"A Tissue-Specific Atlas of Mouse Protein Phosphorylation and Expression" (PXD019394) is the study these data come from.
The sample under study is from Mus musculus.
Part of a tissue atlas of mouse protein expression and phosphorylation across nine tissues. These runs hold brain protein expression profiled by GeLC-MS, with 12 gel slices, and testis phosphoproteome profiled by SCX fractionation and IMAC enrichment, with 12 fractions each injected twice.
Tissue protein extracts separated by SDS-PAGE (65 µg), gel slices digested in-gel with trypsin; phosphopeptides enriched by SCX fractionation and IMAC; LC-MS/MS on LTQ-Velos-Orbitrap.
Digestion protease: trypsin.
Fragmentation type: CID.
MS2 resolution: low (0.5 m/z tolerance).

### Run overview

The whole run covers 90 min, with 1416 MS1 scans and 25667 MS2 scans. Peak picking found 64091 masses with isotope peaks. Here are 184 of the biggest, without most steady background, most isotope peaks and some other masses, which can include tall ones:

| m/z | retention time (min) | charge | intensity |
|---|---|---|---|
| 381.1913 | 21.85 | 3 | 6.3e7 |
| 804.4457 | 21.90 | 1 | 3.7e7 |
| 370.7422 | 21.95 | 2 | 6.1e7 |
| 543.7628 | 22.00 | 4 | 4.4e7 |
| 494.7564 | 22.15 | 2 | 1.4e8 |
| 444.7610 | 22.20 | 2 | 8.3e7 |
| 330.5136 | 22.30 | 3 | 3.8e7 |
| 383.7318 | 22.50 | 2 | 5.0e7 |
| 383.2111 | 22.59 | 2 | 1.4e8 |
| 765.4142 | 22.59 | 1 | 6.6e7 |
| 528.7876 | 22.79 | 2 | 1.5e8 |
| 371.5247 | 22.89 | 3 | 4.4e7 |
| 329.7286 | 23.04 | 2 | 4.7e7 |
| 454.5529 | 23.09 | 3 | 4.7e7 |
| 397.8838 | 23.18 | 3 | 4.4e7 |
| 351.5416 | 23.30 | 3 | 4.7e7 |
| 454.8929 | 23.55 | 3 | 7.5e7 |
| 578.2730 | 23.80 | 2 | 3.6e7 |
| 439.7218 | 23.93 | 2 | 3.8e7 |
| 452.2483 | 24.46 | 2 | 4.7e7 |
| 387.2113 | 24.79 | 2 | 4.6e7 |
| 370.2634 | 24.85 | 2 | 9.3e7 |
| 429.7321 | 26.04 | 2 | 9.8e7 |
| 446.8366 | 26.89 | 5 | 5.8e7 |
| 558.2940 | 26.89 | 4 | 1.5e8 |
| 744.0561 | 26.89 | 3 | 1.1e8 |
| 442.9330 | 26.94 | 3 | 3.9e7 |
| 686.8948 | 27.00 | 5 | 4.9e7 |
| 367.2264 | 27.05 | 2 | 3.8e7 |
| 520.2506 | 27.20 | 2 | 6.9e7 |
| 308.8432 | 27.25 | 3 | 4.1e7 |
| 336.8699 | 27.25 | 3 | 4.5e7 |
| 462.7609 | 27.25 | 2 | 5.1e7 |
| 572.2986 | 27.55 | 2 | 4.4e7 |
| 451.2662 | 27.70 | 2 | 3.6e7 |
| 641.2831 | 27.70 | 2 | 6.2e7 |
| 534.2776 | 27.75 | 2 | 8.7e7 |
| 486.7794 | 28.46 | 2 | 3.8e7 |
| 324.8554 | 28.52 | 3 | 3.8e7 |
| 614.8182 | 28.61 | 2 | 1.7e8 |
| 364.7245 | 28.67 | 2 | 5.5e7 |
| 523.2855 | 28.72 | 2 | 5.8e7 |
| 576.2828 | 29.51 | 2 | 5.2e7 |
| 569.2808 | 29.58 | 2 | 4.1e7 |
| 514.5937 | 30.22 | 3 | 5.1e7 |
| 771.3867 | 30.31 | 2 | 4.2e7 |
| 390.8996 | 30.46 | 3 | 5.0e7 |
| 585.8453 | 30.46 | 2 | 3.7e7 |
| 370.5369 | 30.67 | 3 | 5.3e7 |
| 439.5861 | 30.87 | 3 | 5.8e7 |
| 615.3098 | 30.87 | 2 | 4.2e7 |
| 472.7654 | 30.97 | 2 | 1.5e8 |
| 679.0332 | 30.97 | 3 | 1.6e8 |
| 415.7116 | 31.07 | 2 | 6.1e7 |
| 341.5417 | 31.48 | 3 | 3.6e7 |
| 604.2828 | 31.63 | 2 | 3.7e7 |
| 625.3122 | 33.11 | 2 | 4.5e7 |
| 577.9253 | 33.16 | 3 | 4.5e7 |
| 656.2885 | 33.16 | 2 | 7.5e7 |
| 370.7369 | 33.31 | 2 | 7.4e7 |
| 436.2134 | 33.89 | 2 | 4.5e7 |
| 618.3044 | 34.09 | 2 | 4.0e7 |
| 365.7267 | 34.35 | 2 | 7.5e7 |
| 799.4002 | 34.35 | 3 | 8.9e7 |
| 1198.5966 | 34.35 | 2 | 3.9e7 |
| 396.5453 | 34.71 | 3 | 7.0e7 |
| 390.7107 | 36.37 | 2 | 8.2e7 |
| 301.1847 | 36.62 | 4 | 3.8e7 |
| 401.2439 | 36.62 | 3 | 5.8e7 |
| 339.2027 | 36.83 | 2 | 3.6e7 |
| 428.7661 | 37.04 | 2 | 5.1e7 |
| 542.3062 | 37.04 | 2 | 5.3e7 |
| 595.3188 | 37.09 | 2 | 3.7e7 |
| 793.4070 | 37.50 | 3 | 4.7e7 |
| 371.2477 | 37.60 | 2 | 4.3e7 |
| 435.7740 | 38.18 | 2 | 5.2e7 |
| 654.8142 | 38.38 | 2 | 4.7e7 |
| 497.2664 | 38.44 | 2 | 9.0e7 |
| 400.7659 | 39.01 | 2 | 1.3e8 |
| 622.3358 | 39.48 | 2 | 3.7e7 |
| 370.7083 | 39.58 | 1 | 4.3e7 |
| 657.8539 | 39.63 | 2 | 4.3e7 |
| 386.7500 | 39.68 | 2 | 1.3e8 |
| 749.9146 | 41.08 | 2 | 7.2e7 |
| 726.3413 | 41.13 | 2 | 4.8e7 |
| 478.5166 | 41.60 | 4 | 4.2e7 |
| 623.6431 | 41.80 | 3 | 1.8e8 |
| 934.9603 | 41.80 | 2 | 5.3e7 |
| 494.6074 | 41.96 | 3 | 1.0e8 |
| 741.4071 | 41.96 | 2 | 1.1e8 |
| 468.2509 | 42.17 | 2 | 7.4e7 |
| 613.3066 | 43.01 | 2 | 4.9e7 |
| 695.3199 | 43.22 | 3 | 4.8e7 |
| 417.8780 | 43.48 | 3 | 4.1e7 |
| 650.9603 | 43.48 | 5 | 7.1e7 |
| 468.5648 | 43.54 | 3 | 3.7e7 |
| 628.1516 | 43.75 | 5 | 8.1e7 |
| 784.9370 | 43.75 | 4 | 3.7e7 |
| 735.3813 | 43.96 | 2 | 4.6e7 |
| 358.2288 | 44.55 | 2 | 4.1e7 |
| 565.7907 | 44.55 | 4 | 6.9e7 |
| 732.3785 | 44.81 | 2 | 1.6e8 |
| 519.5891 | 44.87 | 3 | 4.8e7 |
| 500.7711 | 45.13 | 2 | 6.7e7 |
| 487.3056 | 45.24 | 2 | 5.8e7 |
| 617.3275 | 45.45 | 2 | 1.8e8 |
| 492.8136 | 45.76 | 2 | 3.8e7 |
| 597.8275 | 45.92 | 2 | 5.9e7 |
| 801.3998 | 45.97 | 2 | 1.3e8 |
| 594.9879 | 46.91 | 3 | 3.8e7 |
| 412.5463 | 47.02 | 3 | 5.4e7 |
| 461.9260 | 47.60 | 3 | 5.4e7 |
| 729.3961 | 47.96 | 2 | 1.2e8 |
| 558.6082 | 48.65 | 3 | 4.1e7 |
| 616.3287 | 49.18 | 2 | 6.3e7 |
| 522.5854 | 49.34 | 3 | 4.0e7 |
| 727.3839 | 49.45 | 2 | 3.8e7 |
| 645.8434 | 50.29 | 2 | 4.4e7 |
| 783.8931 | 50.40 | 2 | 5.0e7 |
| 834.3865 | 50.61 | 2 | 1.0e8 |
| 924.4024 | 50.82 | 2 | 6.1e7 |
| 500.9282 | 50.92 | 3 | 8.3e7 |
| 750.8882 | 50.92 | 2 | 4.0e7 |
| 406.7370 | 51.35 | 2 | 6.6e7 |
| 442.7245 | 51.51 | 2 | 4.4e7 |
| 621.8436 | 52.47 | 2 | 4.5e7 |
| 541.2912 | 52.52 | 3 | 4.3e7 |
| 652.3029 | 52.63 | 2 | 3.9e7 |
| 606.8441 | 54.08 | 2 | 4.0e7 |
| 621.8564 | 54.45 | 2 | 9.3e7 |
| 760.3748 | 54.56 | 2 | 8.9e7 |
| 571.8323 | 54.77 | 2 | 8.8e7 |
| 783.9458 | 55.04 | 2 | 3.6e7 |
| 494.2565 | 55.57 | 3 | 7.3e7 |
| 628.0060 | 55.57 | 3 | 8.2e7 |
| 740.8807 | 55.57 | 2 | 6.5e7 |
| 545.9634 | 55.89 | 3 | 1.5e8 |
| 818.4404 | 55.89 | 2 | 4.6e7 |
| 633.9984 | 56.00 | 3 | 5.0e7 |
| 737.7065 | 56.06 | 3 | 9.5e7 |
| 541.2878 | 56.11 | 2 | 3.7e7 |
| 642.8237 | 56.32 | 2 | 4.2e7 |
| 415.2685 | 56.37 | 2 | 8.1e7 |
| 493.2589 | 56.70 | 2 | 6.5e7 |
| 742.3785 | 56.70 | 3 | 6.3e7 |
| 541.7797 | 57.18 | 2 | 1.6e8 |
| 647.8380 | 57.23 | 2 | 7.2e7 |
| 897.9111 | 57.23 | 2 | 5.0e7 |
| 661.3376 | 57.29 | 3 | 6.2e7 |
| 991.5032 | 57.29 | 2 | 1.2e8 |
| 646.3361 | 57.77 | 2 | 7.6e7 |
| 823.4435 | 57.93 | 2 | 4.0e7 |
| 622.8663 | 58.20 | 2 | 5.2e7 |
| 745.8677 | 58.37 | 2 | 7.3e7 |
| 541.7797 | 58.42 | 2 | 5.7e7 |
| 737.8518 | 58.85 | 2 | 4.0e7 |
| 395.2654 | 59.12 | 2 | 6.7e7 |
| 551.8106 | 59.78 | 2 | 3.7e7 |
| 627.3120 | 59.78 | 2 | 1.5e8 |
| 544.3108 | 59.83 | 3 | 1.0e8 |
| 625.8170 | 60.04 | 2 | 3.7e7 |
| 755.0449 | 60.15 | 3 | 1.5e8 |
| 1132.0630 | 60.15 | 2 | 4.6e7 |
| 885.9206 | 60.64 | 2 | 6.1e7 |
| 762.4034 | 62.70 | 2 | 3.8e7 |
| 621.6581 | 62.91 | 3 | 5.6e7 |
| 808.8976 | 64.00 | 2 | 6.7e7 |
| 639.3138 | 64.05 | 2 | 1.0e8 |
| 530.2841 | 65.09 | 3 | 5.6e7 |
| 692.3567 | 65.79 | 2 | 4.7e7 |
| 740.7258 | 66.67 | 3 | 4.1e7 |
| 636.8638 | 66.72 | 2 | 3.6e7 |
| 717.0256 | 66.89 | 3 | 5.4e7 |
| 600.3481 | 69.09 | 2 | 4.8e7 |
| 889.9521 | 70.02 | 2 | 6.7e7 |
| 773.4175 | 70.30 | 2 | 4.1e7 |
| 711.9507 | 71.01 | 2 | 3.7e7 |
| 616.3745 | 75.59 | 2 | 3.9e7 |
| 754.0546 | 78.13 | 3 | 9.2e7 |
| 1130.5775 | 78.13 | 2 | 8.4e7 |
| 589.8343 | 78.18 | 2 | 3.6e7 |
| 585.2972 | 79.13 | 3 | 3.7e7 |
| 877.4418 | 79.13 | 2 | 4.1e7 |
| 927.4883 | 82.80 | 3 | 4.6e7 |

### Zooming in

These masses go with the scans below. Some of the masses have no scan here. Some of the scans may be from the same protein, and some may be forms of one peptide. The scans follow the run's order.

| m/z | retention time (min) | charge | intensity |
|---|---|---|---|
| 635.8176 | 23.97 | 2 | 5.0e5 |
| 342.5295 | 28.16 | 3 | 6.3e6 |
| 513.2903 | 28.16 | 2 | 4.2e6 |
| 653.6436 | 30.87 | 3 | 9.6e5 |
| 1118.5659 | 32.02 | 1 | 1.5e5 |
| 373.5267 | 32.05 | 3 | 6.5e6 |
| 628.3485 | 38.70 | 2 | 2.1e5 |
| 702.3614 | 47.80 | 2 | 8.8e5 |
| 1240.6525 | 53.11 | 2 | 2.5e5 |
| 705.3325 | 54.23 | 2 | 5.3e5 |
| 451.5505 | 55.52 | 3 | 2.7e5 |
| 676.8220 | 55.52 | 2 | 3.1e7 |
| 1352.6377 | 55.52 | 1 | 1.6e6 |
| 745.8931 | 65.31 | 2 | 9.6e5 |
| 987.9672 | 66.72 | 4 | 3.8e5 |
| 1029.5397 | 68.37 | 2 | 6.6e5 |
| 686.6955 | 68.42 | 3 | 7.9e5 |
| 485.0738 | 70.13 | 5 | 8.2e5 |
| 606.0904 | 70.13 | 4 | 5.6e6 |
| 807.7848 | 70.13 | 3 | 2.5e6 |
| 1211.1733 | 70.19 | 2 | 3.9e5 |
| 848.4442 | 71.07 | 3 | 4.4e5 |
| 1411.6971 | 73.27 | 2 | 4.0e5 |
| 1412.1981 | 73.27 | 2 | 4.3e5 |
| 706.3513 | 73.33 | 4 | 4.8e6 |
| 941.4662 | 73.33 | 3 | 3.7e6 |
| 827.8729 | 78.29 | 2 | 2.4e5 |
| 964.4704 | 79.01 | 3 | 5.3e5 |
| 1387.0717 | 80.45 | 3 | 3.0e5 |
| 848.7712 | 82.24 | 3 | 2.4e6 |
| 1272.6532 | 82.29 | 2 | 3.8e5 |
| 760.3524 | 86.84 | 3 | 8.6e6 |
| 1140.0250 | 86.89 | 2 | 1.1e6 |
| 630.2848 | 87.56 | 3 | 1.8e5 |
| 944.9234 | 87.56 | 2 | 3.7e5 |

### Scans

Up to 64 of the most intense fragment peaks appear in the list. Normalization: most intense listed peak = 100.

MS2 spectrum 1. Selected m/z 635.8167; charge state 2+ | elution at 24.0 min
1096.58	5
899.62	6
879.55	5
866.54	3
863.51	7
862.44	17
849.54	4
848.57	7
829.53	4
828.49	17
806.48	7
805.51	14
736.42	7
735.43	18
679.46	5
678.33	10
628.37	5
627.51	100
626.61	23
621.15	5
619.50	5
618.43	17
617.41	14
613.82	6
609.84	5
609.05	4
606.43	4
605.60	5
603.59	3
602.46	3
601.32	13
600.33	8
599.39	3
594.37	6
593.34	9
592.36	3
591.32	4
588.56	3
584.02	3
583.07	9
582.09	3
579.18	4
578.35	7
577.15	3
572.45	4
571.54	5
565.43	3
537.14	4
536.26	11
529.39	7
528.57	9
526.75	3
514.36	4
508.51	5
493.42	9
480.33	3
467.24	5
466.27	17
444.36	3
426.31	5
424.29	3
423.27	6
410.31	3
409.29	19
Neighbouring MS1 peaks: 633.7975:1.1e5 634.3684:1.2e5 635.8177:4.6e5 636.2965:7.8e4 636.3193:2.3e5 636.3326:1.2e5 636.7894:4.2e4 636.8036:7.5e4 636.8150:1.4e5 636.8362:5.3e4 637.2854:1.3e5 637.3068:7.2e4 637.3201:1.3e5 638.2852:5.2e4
Ranked matches:
#1 DVAHLGPD[Carbamidomethyl]PHR - low, 40%
#2 DVAHLGPDPH[Carbamidomethyl]R - very low, 35%
The fragments leave the site open.
Matched peaks for the first candidate: 409.29 is y3, 410.31 is y3 M+1, 423.27 is b4, 493.42 is y8^2+, 536.26 is b5, 537.14 is b5 M+1, 593.34 is b6, 626.61 is p-18^2+, 678.33 is y5, 679.46 is y5 M+1, 735.43 is y6, 736.42 is y6 M+1, 848.57 is y7, 849.54 is y7 M+1, 862.44 is b8, 863.51 is b8 M+1, 1096.58 is b10

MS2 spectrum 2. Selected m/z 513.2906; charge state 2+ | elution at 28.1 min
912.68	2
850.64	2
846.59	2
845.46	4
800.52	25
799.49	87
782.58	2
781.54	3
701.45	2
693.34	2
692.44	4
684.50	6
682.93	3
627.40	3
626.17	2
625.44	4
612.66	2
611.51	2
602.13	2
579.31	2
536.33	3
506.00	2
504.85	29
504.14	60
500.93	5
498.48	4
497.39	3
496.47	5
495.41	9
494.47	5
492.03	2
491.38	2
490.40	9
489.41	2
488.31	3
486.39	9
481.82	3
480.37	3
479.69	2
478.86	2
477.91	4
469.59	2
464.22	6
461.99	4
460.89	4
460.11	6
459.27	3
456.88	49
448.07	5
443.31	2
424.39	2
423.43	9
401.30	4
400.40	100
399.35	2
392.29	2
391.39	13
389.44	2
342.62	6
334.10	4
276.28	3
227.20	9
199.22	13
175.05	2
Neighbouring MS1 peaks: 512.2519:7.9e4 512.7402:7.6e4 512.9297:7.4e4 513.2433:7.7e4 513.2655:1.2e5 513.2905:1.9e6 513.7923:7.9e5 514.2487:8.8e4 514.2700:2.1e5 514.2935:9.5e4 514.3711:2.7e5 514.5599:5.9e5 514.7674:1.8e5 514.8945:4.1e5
Ranked matches:
#1 ILN[Deamidated]GHTLTR - very high, 99%
Matched peaks: 199.22 is a2, 227.20 is b2, 276.28 is y2, 389.44 is y3, 391.39 is y7-18^2+, 399.35 is b4, 400.40 is y7^2+, 456.88 is y8^2+, 490.40 is y4, 491.38 is y4 M+1, 504.14 is p-18^2+, 536.33 is b5, 627.40 is y5, 684.50 is y6, 781.54 is y7-18, 799.49 is y7, 800.52 is y7 M+1, 912.68 is y8

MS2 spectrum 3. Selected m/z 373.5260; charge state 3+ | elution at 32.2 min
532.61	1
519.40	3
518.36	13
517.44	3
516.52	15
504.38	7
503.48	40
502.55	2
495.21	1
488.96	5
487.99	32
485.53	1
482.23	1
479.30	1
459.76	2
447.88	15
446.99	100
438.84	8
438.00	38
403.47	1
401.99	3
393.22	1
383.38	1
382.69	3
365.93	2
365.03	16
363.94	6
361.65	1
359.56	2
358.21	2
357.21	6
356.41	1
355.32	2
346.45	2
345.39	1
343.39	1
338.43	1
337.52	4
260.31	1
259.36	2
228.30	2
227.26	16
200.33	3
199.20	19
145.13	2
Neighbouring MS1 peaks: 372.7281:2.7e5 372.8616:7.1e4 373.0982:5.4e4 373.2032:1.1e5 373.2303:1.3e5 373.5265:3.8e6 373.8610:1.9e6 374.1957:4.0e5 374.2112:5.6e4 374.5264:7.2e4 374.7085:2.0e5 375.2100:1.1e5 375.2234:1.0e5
Ranked matches:
#1 AEISSIQENK - high, 90%
Matched peaks: 365.03 is b7^2+, 459.76 is y8^2+, 487.99 is b5, 488.96 is b5 M+1, 518.36 is y4, 519.40 is y4 M+1

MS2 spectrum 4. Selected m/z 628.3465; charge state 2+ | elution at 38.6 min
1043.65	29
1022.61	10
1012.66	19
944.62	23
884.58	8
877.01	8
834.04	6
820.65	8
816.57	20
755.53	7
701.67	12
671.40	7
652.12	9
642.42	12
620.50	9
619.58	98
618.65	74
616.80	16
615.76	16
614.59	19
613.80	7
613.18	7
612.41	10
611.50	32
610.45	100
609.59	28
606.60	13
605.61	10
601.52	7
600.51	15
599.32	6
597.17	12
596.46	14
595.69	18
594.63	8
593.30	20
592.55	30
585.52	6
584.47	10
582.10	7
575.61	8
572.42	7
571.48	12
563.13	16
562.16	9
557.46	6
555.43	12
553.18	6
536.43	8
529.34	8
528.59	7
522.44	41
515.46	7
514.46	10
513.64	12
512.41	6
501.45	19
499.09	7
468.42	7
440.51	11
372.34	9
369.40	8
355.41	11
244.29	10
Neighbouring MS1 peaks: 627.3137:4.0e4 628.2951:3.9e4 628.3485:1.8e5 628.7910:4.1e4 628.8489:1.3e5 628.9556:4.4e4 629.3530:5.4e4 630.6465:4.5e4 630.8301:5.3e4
Ranked matches:
#1 LVVQDSIEQPK - very high, 99%
Matched peaks: 244.29 is y2, 372.34 is y3, 440.51 is b4, 501.45 is y4, 522.44 is y9^2+, 555.43 is b5, 614.59 is y5, 619.58 is p-18^2+, 642.42 is b6, 755.53 is b7, 816.57 is y7, 884.58 is b8, 944.62 is y8, 1012.66 is b9, 1043.65 is y9

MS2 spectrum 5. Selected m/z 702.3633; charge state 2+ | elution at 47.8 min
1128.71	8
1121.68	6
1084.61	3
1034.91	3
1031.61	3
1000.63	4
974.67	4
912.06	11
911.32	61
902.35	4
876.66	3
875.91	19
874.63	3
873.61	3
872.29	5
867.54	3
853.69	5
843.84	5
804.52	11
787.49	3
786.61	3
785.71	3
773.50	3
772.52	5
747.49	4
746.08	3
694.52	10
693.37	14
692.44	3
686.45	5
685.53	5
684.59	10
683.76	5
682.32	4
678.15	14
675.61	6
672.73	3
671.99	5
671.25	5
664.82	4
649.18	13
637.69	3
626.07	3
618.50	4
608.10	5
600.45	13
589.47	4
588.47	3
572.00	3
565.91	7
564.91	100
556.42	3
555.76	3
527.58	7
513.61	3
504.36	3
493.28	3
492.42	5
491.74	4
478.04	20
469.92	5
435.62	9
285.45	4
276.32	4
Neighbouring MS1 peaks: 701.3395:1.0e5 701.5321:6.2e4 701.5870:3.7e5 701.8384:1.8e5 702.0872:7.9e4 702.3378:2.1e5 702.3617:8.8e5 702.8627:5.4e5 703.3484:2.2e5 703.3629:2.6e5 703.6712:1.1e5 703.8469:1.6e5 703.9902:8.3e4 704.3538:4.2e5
Ranked matches:
#1 FGAPGGLGETLQEK - very high, 99%
Matched peaks: 564.91 is y11^2+, 618.50 is y5, 693.37 is p-18^2+, 747.49 is y6, 787.49 is y7-17, 804.52 is y7, 974.67 is y9, 1000.63 is b11, 1031.61 is y10, 1128.71 is y11 or b12

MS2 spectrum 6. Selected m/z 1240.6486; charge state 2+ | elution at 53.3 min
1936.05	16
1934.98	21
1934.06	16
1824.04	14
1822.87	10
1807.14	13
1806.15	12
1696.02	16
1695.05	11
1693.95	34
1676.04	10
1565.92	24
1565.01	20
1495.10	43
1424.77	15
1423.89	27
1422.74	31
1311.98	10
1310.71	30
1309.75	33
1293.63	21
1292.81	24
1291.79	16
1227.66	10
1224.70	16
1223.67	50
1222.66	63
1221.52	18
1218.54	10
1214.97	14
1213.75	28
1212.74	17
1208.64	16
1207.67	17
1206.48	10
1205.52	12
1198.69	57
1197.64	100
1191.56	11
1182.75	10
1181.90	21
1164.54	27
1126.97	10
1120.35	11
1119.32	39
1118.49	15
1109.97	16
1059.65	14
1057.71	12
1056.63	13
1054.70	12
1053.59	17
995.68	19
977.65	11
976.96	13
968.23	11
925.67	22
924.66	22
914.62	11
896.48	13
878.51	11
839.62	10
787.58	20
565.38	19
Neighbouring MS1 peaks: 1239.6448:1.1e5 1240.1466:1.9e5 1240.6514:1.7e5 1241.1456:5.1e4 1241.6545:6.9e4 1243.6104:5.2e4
Ranked matches:
#1 LEATLQEEAAIQQEHLEELKR at M+2 - high, 95%
Matched peaks: 787.58 is y6, 896.48 is b8-18, 914.62 is b8, 924.66 is y7, 1053.59 is y8, 1054.70 is y8 M+1, 1056.63 is b10, 1291.79 is y10-18, 1309.75 is y10, 1310.71 is y10 M+1, 1422.74 is y11, 1423.89 is y11 M+1, 1565.01 is y13, 1565.92 is y13 M+1, 1693.95 is y14, 1695.05 is y14 M+1, 1934.06 is b17, 1934.98 is b17 M+1

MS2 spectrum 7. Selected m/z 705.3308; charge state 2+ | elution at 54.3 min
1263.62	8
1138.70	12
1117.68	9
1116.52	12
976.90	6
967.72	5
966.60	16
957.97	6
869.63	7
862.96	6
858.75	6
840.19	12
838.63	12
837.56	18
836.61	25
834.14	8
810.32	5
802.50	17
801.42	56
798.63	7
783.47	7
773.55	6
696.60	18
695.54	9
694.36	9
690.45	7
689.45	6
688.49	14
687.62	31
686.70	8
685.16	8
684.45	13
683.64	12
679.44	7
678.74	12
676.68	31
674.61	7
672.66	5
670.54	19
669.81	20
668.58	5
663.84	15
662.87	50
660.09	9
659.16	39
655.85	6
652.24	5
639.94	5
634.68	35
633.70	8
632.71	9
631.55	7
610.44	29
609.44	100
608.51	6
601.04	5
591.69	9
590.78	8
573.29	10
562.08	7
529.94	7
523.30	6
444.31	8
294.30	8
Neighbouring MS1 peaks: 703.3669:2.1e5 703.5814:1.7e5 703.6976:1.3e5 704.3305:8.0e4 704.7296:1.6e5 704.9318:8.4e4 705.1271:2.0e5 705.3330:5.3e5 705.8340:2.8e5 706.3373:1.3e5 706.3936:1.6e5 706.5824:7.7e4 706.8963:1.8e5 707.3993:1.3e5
Ranked matches:
#1 AAED[Carbamidomethyl]EEVPAFFK - moderate, 80%
#2 AAE[Carbamidomethyl]DEEVPAFFK - very low, 5%
The fragments leave the site open.
Matched peaks for the first candidate: 294.30 is y2, 444.31 is b4, 573.29 is b5, 609.44 is y5, 610.44 is y5 M+1, 634.68 is y10^2+, 669.81 is y11^2+, 690.45 is y6-18, 696.60 is p-18^2+, 783.47 is b7-18, 801.42 is b7, 802.50 is b7 M+1, 837.56 is y7, 838.63 is y7 M+1, 966.60 is y8, 967.72 is y8 M+1, 1116.52 is b10, 1117.68 is b10 M+1, 1138.70 is y9, 1263.62 is b11

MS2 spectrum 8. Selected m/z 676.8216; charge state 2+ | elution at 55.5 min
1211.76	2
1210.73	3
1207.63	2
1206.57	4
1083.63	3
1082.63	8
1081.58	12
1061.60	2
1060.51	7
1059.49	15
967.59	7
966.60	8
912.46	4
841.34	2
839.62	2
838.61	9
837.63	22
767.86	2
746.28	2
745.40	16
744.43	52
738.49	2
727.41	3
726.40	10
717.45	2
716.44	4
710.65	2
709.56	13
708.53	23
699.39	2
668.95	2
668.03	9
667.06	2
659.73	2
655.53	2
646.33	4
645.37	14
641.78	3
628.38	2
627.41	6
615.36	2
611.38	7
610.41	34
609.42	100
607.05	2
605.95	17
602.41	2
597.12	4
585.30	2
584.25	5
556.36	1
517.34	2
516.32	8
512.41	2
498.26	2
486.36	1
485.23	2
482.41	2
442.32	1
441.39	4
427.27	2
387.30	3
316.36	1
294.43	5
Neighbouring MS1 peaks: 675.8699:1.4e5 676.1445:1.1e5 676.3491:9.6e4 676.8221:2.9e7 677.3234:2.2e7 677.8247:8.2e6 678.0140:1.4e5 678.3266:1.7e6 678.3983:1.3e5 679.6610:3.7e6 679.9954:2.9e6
Ranked matches:
#1 AAEDEEVPAFFK - very high, 99%
Matched peaks: 294.43 is y2, 387.30 is b4, 441.39 is y3, 442.32 is y3 M+1, 498.26 is b5-18, 512.41 is y4, 516.32 is b5, 517.34 is b5 M+1, 605.95 is y10^2+, 609.42 is y5, 610.41 is y5 M+1, 627.41 is b6-18, 628.38 is b6-18 M+1, 645.37 is b6, 646.33 is b6 M+1, 668.03 is p-18^2+, 708.53 is y6, 709.56 is y6 M+1, 716.44 is a7, 726.40 is b7-18, 744.43 is b7, 745.40 is b7 M+1, 837.63 is y7, 838.61 is y7 M+1, 912.46 is b9, 966.60 is y8, 1059.49 is b10, 1060.51 is b10 M+1, 1081.58 is y9, 1082.63 is y9 M+1, 1206.57 is b11, 1207.63 is b11 M+1, 1210.73 is y10, 1211.76 is y10 M+1

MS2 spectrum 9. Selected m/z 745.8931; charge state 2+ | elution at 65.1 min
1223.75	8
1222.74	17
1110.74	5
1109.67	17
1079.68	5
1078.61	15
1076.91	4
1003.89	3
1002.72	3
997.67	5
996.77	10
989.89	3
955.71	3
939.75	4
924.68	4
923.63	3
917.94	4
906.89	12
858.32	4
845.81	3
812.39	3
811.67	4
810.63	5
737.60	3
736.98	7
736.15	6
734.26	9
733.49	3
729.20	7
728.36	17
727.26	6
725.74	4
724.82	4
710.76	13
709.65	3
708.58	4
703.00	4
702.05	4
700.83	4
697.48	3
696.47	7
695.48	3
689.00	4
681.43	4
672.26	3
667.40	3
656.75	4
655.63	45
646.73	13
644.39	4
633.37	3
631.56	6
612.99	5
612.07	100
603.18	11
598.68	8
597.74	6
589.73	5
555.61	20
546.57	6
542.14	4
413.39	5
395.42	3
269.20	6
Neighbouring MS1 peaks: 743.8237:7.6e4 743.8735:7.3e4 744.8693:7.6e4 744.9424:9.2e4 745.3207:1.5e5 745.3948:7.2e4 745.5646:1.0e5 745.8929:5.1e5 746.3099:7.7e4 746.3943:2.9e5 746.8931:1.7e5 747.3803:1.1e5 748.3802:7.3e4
Ranked matches:
#1 KHFPSVNWLISY - very high, 99%
Matched peaks: 269.20 is y2, 395.42 is b3-18, 413.39 is b3, 555.61 is b9^2+, 612.07 is b10^2+, 655.63 is b11^2+, 681.43 is y5, 696.47 is b6, 697.48 is b6 M+1, 736.98 is p-18^2+, 810.63 is b7, 996.77 is b8, 997.67 is b8 M+1, 1078.61 is y9, 1079.68 is y9 M+1, 1109.67 is b9, 1110.74 is b9 M+1, 1222.74 is b10, 1223.75 is b10 M+1

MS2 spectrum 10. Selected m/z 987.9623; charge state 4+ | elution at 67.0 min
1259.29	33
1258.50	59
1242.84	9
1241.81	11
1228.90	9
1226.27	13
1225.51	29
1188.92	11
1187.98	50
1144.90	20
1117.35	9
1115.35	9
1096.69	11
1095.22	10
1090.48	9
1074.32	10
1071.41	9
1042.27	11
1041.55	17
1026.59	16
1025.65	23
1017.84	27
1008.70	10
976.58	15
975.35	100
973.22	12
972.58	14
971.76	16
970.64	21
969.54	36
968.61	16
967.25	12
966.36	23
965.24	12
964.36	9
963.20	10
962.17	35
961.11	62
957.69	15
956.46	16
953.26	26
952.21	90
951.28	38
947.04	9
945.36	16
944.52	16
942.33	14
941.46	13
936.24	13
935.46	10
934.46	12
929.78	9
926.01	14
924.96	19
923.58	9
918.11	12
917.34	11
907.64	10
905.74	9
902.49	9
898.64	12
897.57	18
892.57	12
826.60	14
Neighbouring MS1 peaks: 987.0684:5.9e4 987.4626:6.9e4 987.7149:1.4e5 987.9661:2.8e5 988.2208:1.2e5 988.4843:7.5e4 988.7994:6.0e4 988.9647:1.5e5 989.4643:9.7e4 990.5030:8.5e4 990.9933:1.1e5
Ranked matches:
#1 IRDEDKESTFGYVHGVSGPVVTAC[Carbamidomethyl]DMAGAAM[Oxidation]YELVR at M+2 - moderate, 80%
Matched peaks: 826.60 is y6, 897.57 is y7, 898.64 is y7 M+1, 951.28 is b26^3+, 961.11 is b17^2+, 968.61 is y8, 1025.65 is y9, 1026.59 is y9 M+1, 1096.69 is y10, 1187.98 is b22^2+ or b33^3+, 1258.50 is b35^3+

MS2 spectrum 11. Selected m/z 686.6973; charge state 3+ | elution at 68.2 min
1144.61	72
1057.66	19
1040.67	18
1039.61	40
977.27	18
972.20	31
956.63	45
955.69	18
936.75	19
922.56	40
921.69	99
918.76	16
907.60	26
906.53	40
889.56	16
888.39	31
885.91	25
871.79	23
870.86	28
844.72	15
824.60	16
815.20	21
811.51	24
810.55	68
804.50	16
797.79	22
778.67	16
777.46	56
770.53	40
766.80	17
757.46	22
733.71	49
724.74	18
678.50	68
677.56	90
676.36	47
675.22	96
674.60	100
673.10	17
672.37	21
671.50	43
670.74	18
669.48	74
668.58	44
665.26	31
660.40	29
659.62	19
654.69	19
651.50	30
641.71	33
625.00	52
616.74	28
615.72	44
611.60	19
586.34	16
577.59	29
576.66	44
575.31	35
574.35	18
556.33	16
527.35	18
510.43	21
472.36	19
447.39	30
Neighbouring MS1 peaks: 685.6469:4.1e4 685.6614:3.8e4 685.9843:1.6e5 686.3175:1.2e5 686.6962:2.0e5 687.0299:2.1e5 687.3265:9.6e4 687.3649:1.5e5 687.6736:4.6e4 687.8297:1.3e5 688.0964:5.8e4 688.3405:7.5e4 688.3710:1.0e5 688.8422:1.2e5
Ranked matches:
#1 IGQIDGLITQLETTQQDGK - very high, 99%
Matched peaks: 447.39 is y4 or b9-18^2+, 510.43 is y9^2+, 527.35 is b5, 556.33 is a6, 574.35 is y10^2+, 575.31 is y5, 625.00 is y11^2+, 641.71 is b12^2+, 676.36 is y6, 777.46 is y7, 810.55 is b8, 811.51 is b8 M+1, 906.53 is y8, 907.60 is y8 M+1, 956.63 is b18^2+, 1039.61 is b10, 1040.67 is b10 M+1

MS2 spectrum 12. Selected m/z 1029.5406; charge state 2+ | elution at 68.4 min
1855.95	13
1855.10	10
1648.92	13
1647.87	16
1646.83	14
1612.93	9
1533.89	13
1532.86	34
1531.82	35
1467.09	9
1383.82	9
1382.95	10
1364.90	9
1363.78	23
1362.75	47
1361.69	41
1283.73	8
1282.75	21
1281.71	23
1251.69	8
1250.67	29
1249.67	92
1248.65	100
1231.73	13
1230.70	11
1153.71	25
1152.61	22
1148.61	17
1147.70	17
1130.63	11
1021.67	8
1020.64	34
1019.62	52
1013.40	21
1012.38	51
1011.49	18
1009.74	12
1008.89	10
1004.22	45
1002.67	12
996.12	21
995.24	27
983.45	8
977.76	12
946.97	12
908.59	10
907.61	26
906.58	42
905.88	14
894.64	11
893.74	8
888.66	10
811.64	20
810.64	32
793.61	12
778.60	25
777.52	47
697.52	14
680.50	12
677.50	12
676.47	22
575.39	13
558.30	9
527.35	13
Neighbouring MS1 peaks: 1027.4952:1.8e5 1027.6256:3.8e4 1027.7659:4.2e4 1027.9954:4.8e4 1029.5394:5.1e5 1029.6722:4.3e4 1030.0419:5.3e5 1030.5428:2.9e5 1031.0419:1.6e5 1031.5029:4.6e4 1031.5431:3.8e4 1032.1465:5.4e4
The same neutral mass as scan 11, in a different charge state and at about the same time. Shared peaks include that scan's b5, b8, y5, y6, y7 and y8.
Ranked matches:
#1 IGQIDGLITQLETTQQDGK - very high, 99%
Matched peaks: 527.35 is b5, 558.30 is y5-17, 575.39 is y5, 676.47 is y6, 677.50 is y6 M+1, 680.50 is b7-17, 697.52 is b7, 777.52 is y7, 778.60 is y7 M+1, 793.61 is b8-17, 810.64 is b8, 811.64 is b8 M+1, 894.64 is b9-17, 906.58 is y8, 907.61 is y8 M+1, 1019.62 is y9, 1130.63 is y10-17, 1147.70 is y10, 1152.61 is b11, 1230.70 is y11-18, 1231.73 is y11-17, 1248.65 is y11, 1249.67 is y11 M+1, 1281.71 is b12, 1282.75 is b12 M+1, 1361.69 is y12, 1382.95 is b13, 1383.82 is b13 M+1, 1531.82 is y14, 1532.86 is y14 M+1, 1646.83 is y15, 1647.87 is y15 M+1, 1855.10 is b17, 1855.95 is b17 M+1

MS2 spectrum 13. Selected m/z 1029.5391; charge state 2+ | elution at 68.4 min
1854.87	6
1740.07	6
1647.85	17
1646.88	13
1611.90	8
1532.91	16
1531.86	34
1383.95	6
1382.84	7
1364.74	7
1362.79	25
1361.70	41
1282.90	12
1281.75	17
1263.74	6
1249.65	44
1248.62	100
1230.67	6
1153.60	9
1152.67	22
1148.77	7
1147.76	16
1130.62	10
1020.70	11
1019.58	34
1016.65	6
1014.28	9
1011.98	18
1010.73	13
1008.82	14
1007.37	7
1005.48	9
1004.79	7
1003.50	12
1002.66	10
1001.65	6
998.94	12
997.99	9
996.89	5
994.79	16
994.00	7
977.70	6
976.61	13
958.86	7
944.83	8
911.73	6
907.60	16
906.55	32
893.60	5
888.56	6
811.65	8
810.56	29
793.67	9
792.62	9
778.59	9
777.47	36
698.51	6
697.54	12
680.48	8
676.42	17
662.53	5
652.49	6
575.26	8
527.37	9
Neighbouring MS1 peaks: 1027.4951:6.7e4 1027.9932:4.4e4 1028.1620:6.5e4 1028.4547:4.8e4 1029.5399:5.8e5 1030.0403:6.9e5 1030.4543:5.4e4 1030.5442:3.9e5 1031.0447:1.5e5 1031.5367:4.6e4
Same precursor as scan 12 and at about the same time. The peaks in common include that scan's y7, y8, y9, y10, y11, y12, y14 and y15.
Ranked matches:
#1 IGQIDGLITQLETTQQDGK - very high, 99%
Matched peaks: 527.37 is b5, 575.26 is y5, 676.42 is y6, 680.48 is b7-17, 697.54 is b7, 698.51 is b7 M+1, 777.47 is y7, 778.59 is y7 M+1, 792.62 is b8-18, 810.56 is b8, 811.65 is b8 M+1, 888.56 is y8-18, 893.60 is b9-18, 906.55 is y8, 907.60 is y8 M+1, 911.73 is b9, 944.83 is y17^2+, 1001.65 is y9-18, 1019.58 is y9, 1130.62 is y10-17, 1147.76 is y10, 1148.77 is y10 M+1, 1152.67 is b11, 1153.60 is b11 M+1, 1230.67 is y11-18, 1248.62 is y11, 1249.65 is y11 M+1, 1263.74 is b12-18, 1281.75 is b12, 1282.90 is b12 M+1, 1361.70 is y12, 1362.79 is y12 M+1, 1364.74 is b13-18, 1382.84 is b13, 1383.95 is b13 M+1, 1531.86 is y14, 1532.91 is y14 M+1, 1611.90 is b15, 1646.88 is y15, 1740.07 is b16, 1854.87 is b17

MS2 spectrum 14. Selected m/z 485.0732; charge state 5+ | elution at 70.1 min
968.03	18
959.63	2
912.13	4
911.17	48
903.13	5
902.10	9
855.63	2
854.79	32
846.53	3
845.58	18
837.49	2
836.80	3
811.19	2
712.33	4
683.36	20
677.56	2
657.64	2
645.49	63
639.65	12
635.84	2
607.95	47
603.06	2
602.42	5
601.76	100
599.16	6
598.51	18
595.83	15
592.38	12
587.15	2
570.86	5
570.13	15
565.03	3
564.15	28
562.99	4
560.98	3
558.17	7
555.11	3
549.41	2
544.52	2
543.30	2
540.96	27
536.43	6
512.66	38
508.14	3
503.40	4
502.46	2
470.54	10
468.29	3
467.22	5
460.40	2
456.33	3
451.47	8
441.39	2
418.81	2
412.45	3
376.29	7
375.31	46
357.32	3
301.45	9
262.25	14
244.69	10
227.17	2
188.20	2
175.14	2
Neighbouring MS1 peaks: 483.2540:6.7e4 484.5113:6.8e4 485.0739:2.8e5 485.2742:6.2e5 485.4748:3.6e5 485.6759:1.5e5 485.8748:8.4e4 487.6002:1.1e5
Ranked matches:
#1 QWLDLHLHHEIPTSLLILSR - very high, 99%
Matched peaks: 175.14 is y1, 244.69 is y4^2+, 262.25 is y2, 301.45 is y5^2+, 357.32 is y3-18, 375.31 is y3, 376.29 is y3 M+1, 543.30 is b4, 570.13 is b14^3+, 601.76 is y5, 607.95 is b15^3+, 645.49 is b16^3+, 683.36 is b17^3+, 811.19 is b13^2+, 845.58 is b14-18^2+, 854.79 is b14^2+, 902.10 is b15-18^2+, 911.17 is b15^2+

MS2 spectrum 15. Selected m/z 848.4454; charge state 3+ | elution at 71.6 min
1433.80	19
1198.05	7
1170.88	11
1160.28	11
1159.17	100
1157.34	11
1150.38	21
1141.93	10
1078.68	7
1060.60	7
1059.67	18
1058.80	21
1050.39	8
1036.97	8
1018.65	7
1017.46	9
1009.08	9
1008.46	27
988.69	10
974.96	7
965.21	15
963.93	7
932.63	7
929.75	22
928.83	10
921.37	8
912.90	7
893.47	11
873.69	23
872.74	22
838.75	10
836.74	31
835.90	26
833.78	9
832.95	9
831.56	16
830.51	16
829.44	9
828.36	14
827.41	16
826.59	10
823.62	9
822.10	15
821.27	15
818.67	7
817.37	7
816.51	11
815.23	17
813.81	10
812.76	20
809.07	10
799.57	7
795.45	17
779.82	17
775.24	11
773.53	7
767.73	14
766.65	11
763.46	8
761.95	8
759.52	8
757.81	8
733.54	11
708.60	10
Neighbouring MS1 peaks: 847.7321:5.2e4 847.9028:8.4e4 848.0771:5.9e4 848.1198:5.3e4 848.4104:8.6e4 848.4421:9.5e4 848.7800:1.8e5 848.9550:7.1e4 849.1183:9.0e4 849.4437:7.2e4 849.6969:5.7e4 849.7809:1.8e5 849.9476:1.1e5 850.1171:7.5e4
Ranked matches:
#1 LISLTSALDDNKDGNINID[Carbamidomethyl]DLVK - very low, 35%
#2 LISLTSALDDNKDGNINIDD[Carbamidomethyl]LVK - very low, 35%
The fragments leave the site open.
Matched peaks for the first candidate: 757.81 is y13^2+, 759.52 is y6, 799.57 is b8, 835.90 is b16^2+, 929.75 is y16^2+, 965.21 is y17^2+, 1008.46 is y18^2+, 1159.17 is y21^2+

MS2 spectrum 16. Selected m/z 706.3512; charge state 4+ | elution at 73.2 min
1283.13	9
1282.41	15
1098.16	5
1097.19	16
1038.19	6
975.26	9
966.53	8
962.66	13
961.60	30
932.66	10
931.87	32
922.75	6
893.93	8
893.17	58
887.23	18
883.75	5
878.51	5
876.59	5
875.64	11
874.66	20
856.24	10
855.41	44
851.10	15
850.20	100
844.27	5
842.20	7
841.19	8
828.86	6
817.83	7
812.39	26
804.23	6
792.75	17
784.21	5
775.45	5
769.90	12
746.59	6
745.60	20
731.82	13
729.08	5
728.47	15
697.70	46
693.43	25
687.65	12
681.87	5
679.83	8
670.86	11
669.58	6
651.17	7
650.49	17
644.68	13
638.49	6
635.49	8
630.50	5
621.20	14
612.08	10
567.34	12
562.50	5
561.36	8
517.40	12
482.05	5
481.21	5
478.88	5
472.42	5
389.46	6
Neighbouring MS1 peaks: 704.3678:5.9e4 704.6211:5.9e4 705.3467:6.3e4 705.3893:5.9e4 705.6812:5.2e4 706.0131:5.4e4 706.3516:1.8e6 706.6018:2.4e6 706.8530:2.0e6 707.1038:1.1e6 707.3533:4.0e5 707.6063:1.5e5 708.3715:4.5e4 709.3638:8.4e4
Ranked matches:
#1 EKEELELLKEDVQDYSEDLQEIK - very high, 99%
Matched peaks: 389.46 is y3, 517.40 is y4, 567.34 is b14^3+, 630.50 is y5, 728.47 is b12^2+ or y6-17, 745.60 is y6, 746.59 is y6 M+1, 792.75 is b13^2+, 812.39 is b20^3+, 850.20 is b14^2+, 855.41 is b21^3+, 874.66 is y7, 875.64 is y7 M+1, 893.17 is b22^3+, 931.87 is b15^2+, 961.60 is y8, 962.66 is y8 M+1, 975.26 is b16^2+, 1097.19 is b18^2+, 1282.41 is b21^2+, 1283.13 is y21^2+

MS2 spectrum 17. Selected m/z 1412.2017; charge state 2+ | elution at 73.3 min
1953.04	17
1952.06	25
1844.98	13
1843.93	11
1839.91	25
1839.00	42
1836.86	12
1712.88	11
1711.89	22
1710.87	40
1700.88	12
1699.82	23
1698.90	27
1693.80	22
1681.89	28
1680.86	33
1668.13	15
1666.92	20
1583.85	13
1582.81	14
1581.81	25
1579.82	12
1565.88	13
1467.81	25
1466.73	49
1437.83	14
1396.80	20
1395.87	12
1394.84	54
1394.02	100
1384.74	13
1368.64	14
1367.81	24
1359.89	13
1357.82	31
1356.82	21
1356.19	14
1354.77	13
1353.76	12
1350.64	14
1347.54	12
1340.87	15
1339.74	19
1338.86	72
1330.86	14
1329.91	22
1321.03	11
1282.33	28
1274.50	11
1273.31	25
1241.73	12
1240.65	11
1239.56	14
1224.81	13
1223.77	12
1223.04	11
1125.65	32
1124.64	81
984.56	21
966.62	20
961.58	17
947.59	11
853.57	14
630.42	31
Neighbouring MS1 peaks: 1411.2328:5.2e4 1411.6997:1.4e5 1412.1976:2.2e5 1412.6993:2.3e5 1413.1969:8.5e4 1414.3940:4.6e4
Ranked matches:
#1 EKEELELLKEDVQDYSEDLQEIK at M+1 - very high, 99%
Matched peaks: 630.42 is y5, 853.57 is b7-18, 961.58 is y8, 966.62 is b8-18, 984.56 is b8, 1124.64 is y9, 1125.65 is y9 M+1, 1223.77 is b10-18, 1224.81 is b10-17, 1239.56 is y10, 1240.65 is y10 M+1, 1241.73 is b10, 1282.33 is b21^2+, 1338.86 is b22^2+ or b11-18, 1347.54 is y22^2+, 1356.82 is b11, 1367.81 is y11, 1368.64 is y11 M+1, 1437.83 is b12-18, 1466.73 is y12, 1467.81 is y12 M+1, 1565.88 is b13-18, 1581.81 is y13, 1582.81 is y13 M+1, 1680.86 is b14-18, 1693.80 is y14-17, 1698.90 is b14, 1699.82 is b14 M+1, 1710.87 is y14, 1711.89 is y14 M+1, 1839.00 is y15, 1839.91 is y15 M+1, 1843.93 is b15-18, 1952.06 is y16, 1953.04 is y16 M+1

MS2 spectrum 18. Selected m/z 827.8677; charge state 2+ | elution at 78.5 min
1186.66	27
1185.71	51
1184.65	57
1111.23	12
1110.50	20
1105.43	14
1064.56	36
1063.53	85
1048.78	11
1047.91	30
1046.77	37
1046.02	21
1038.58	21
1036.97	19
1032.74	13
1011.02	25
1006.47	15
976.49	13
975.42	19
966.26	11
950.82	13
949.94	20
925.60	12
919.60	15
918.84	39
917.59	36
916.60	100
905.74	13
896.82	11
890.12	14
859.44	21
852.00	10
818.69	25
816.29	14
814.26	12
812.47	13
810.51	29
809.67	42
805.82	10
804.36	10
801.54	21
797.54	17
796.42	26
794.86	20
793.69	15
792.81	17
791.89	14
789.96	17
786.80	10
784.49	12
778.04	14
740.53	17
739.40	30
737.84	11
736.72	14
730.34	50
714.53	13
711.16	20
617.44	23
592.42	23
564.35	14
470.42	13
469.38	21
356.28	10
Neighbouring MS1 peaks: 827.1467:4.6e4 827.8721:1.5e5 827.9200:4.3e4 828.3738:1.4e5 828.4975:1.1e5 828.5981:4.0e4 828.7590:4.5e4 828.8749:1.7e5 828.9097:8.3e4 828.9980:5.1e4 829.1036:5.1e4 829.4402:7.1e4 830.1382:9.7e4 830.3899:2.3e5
Ranked matches:
#1 YAEDIFGELFNEAH - very high, 99%
Matched peaks: 356.28 is y3, 564.35 is a5, 592.42 is b5, 617.44 is y5, 730.34 is y6, 739.40 is b6, 740.53 is b6 M+1, 796.42 is b7, 797.54 is b7 M+1, 859.44 is y7, 916.60 is y8, 917.59 is y8 M+1, 925.60 is b8, 1038.58 is b9, 1063.53 is y9, 1064.56 is y9 M+1

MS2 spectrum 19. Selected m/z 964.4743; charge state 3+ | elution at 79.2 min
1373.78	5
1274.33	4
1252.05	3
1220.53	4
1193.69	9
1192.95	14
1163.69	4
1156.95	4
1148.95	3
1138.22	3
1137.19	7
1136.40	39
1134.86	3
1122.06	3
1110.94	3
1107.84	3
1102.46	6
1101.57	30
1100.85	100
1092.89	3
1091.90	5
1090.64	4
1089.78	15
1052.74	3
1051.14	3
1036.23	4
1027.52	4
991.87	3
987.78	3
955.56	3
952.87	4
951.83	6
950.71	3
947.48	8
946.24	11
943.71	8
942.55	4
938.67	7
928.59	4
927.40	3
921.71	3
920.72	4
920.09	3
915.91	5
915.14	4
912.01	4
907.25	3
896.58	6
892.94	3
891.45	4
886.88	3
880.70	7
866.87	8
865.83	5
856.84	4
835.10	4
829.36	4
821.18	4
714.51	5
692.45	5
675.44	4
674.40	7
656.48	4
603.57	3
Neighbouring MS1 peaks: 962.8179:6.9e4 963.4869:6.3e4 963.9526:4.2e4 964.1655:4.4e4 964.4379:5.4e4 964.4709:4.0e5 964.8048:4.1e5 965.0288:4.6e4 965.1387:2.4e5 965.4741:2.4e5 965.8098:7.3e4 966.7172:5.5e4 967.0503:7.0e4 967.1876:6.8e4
Ranked matches:
#1 GSVTYIAPPGNYDASDVVLELEFEGVK and a sodium ion in place of a proton (+21.982 Da), position not fixed by the fragments - low, 40%
Matched peaks: 692.45 is b7, 943.71 is b10, 1100.85 is y20^2+, 1136.40 is y21^2+, 1192.95 is y22^2+, 1220.53 is b12

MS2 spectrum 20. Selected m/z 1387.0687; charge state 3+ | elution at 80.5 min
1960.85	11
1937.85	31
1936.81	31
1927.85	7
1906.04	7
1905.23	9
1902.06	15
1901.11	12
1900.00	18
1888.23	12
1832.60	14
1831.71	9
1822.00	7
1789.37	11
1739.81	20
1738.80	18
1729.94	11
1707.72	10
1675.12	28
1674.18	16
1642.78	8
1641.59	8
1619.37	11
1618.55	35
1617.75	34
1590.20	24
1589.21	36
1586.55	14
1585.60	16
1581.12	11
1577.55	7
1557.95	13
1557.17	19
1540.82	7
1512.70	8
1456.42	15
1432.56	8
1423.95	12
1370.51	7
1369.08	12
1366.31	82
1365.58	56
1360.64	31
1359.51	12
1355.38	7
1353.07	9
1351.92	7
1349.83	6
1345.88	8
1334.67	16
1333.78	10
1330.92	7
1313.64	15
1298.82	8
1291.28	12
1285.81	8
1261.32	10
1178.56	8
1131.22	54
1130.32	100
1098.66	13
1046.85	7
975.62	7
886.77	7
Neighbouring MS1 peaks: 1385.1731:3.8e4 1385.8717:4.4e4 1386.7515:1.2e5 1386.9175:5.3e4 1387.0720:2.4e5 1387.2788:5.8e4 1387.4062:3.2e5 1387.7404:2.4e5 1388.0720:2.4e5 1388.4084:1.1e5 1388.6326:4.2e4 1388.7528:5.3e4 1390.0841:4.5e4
Ranked matches:
#1 TGKPLSVELGPGIM[Oxidation]GAIFDGIQRPLSDISSQTQ[Deamidated]SIYIPR - very low, 25%
#2 TGKPLSVELGPGIM[Oxidation]GAIFDGIQ[Deamidated]RPLSDISSQTQSIYIPR - very low, 20%
#3 TGKPLSVELGPGIM[Oxidation]GAIFDGIQRPLSDISSQ[Deamidated]TQSIYIPR - very low, 15%
#4 TGKPLSVELGPGIM[Oxidation]GAIFDGIQRPLSDISSQTQSIYIPR at M+1 - very low, 15%
Matched peaks for the first candidate: 1130.32 is y20^2+, 1334.67 is y37^3+, 1512.70 is y27^2+, 1540.82 is y28^2+, 1589.21 is y29^2+, 1617.75 is y30^2+, 1674.18 is y31^2+, 1729.94 is y32-18^2+, 1738.80 is y32^2+, 1888.23 is b36^2+, 1900.00 is b19, 1901.11 is b19 M+1, 1936.81 is y36^2+

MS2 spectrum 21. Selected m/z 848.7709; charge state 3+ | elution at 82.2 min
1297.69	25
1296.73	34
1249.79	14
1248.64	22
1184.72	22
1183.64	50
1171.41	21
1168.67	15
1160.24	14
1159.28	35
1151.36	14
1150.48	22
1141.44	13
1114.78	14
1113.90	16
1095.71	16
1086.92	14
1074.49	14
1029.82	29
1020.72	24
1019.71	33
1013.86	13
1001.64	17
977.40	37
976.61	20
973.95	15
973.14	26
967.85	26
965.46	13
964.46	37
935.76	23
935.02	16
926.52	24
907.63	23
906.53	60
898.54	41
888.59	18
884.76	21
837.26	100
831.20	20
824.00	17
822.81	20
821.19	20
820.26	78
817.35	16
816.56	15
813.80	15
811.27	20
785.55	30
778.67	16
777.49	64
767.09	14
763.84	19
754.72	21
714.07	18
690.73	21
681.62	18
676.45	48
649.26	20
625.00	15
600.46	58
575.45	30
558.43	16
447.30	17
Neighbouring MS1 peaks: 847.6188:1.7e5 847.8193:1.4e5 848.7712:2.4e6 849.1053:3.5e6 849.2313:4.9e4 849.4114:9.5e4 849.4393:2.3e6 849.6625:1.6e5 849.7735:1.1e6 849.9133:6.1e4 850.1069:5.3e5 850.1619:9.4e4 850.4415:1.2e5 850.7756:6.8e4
Relative to scan 11, this peptide measures about 486.22 Da heavier. Shared peaks include scan 11's y5, y6, y7, y8 and y11^2+. Shifted by that mass, divided by the ion's charge: scan 11's b8 to 1296.73 (b12 here), b12^2+ to 884.76 (b16^2+ here).
Ranked matches:
#1 VQQMIGQIDGLITQLETTQQDGK - very high, 99%
Matched peaks: 447.30 is y4, 575.45 is y5, 600.46 is b5, 625.00 is y11^2+, 649.26 is b12^2+, 676.45 is y6, 681.62 is y12^2+, 777.49 is y7, 778.67 is y7 M+1, 785.55 is b7, 820.26 is b15^2+, 884.76 is b16^2+, 898.54 is b8, 906.53 is y8, 907.63 is y8 M+1, 935.02 is b17^2+, 973.14 is y18^2+, 976.61 is b18-18^2+, 1001.64 is y9-18, 1019.71 is y9, 1020.72 is y9 M+1, 1029.82 is y19^2+, 1113.90 is b20^2+, 1159.28 is y21^2+, 1171.41 is b21^2+, 1183.64 is b11, 1184.72 is b11 M+1, 1248.64 is y11, 1249.79 is y11 M+1, 1296.73 is b12, 1297.69 is b12 M+1

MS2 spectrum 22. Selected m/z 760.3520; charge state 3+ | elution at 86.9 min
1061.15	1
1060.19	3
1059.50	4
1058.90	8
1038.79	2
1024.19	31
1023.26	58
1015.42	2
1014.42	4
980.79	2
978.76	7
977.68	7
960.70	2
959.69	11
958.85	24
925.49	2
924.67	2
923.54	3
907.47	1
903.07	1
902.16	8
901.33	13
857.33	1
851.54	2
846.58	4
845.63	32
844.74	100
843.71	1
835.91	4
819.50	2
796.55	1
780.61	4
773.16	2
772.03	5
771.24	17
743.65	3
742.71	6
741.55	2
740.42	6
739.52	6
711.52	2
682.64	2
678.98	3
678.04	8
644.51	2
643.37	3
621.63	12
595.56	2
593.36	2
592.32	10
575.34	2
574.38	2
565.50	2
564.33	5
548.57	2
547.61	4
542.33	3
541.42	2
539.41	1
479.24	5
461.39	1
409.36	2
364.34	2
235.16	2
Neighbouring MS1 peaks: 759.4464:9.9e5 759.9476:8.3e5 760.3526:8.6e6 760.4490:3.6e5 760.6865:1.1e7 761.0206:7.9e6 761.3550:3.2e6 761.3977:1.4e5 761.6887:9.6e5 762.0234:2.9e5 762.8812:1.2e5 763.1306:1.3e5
Ranked matches:
#1 YAEDIFGELFNEAHSFSFR - very high, 99%
Matched peaks: 235.16 is b2, 364.34 is b3, 479.24 is b4, 574.38 is b5-18, 592.32 is b5, 621.63 is y10^2+, 643.37 is y5, 644.51 is y5 M+1, 678.04 is y11^2+, 739.52 is b6, 742.71 is y12^2+, 771.24 is y13^2+, 780.61 is y6, 844.74 is y14^2+, 851.54 is y7, 901.33 is y15^2+, 958.85 is y16^2+, 1023.26 is y17^2+

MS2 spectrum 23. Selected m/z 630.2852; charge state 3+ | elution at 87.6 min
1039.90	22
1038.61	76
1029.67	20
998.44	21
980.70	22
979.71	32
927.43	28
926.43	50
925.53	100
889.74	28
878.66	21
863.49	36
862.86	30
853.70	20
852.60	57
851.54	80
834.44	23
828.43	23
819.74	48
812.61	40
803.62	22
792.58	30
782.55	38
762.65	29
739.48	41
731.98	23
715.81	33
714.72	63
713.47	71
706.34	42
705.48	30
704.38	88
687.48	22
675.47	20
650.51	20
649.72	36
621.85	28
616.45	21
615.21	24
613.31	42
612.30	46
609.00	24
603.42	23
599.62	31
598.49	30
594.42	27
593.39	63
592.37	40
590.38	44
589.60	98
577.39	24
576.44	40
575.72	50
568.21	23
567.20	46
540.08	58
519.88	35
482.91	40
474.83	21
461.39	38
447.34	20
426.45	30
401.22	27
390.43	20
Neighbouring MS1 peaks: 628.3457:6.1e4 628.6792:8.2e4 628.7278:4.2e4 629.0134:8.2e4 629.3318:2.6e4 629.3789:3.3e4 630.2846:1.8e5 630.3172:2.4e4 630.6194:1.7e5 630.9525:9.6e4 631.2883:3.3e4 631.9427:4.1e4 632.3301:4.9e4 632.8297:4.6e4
Compared with scan 18, this peptide measures about 234.11 Da heavier. Recurring here: that scan's b5, b6, b8 and b9. Moved by the same mass: scan 18's y3 to 590.38 (y5 here), y5 to 851.54 (y7 here).
Ranked matches:
#1 YAEDIFGELFNEAHSF - very high, 99%
Matched peaks: 390.43 is y3, 461.39 is y4, 482.91 is y8^2+, 519.88 is b9^2+, 590.38 is y5, 592.37 is b5, 593.39 is b10^2+, 649.72 is y11^2+, 704.38 is y6, 705.48 is y6 M+1, 739.48 is b6, 834.44 is y7-17, 851.54 is y7, 863.49 is y15^2+, 925.53 is b8, 926.43 is b8 M+1, 1038.61 is b9

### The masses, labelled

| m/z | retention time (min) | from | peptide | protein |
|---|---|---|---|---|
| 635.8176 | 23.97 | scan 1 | DVAHLGPD[Carbamidomethyl]PHR (only a guess) | Dpysl2, if the peptide is right |
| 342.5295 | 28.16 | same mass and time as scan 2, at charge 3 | ILN[Deamidated]GHTLTR | Letm1 |
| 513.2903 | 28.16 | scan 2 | ILN[Deamidated]GHTLTR | Letm1 |
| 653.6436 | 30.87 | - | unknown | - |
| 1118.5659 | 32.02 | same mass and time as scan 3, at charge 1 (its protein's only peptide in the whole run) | AEISSIQENK | Rai14 (rests on one peptide) |
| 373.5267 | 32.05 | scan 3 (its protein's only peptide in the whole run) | AEISSIQENK | Rai14 (rests on one peptide) |
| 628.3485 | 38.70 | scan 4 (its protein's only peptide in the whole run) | LVVQDSIEQPK | Chml (rests on one peptide) |
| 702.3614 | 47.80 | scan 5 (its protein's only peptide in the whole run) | FGAPGGLGETLQEK | Chat (rests on one peptide) |
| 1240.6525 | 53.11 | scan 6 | LEATLQEEAAIQQEHLEELKR at M+2 | Letm1 |
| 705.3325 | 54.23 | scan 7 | AAED[Carbamidomethyl]EEVPAFFK (site uncertain) | Dpysl2 |
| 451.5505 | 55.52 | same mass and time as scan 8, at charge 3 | AAEDEEVPAFFK | Dpysl2 |
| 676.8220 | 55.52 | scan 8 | AAEDEEVPAFFK | Dpysl2 |
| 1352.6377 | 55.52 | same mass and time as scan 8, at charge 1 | AAEDEEVPAFFK | Dpysl2 |
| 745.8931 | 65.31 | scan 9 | KHFPSVNWLISY | Atp6v1a |
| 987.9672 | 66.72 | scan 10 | IRDEDKESTFGYVHGVSGPVVTAC[Carbamidomethyl]DMAGAAM[Oxidation]YELVR at M+2 (uncertain) | Atp6v1a, if the peptide is right |
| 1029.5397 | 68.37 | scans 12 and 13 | IGQIDGLITQLETTQQDGK | Letm1 |
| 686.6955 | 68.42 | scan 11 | IGQIDGLITQLETTQQDGK | Letm1 |
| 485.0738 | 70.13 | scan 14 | QWLDLHLHHEIPTSLLILSR | Letm1 |
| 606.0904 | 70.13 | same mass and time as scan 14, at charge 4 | QWLDLHLHHEIPTSLLILSR | Letm1 |
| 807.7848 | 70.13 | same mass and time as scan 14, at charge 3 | QWLDLHLHHEIPTSLLILSR | Letm1 |
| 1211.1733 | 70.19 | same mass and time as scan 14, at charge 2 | QWLDLHLHHEIPTSLLILSR | Letm1 |
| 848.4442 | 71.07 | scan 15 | LISLTSALDDNKDGNINID[Carbamidomethyl]DLVK (only a guess) | Letm1, if the peptide is right |
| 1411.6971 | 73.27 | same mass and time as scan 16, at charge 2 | EKEELELLKEDVQDYSEDLQEIK | Letm1 |
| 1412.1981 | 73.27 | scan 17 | EKEELELLKEDVQDYSEDLQEIK at M+1 | Letm1 |
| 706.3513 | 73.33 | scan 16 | EKEELELLKEDVQDYSEDLQEIK | Letm1 |
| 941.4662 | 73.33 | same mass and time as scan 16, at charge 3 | EKEELELLKEDVQDYSEDLQEIK | Letm1 |
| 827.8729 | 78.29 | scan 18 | YAEDIFGELFNEAH | Wasf1 |
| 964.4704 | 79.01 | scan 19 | GSVTYIAPPGNYDASDVVLELEFEGVK with a sodium ion in place of a proton (+21.982 Da); the site is not settled (only a guess) | Atp6v1a, if the peptide is right |
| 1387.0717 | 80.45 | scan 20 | TGKPLSVELGPGIM[Oxidation]GAIFDGIQRPLSDISSQTQ[Deamidated]SIYIPR (only a guess) | Atp6v1a, if the peptide is right |
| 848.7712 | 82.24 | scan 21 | VQQMIGQIDGLITQLETTQQDGK | Letm1 |
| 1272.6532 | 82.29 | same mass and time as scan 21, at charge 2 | VQQMIGQIDGLITQLETTQQDGK | Letm1 |
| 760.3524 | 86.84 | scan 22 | YAEDIFGELFNEAHSFSFR | Wasf1 |
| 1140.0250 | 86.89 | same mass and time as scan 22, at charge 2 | YAEDIFGELFNEAHSFSFR | Wasf1 |
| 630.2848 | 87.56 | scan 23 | YAEDIFGELFNEAHSF | Wasf1 |
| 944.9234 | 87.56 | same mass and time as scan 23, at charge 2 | YAEDIFGELFNEAHSF | Wasf1 |

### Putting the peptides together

- Scans 2, 6, 11, 12, 13, 14, 16, 17 and 21: 6 peptides of Mitochondrial proton/calcium exchanger protein (Letm1, Q9Z2I0). These scans cover residues 184-192, 399-418, 465-485, 564-586 and 611-633 of its 738 residues. Scan 15 may belong here too.
- Scans 18, 22 and 23: 3 peptides of Actin-binding protein WASF1 (Wasf1, Q8R5H6). These scans cover residues 47-65 of its 559 residues.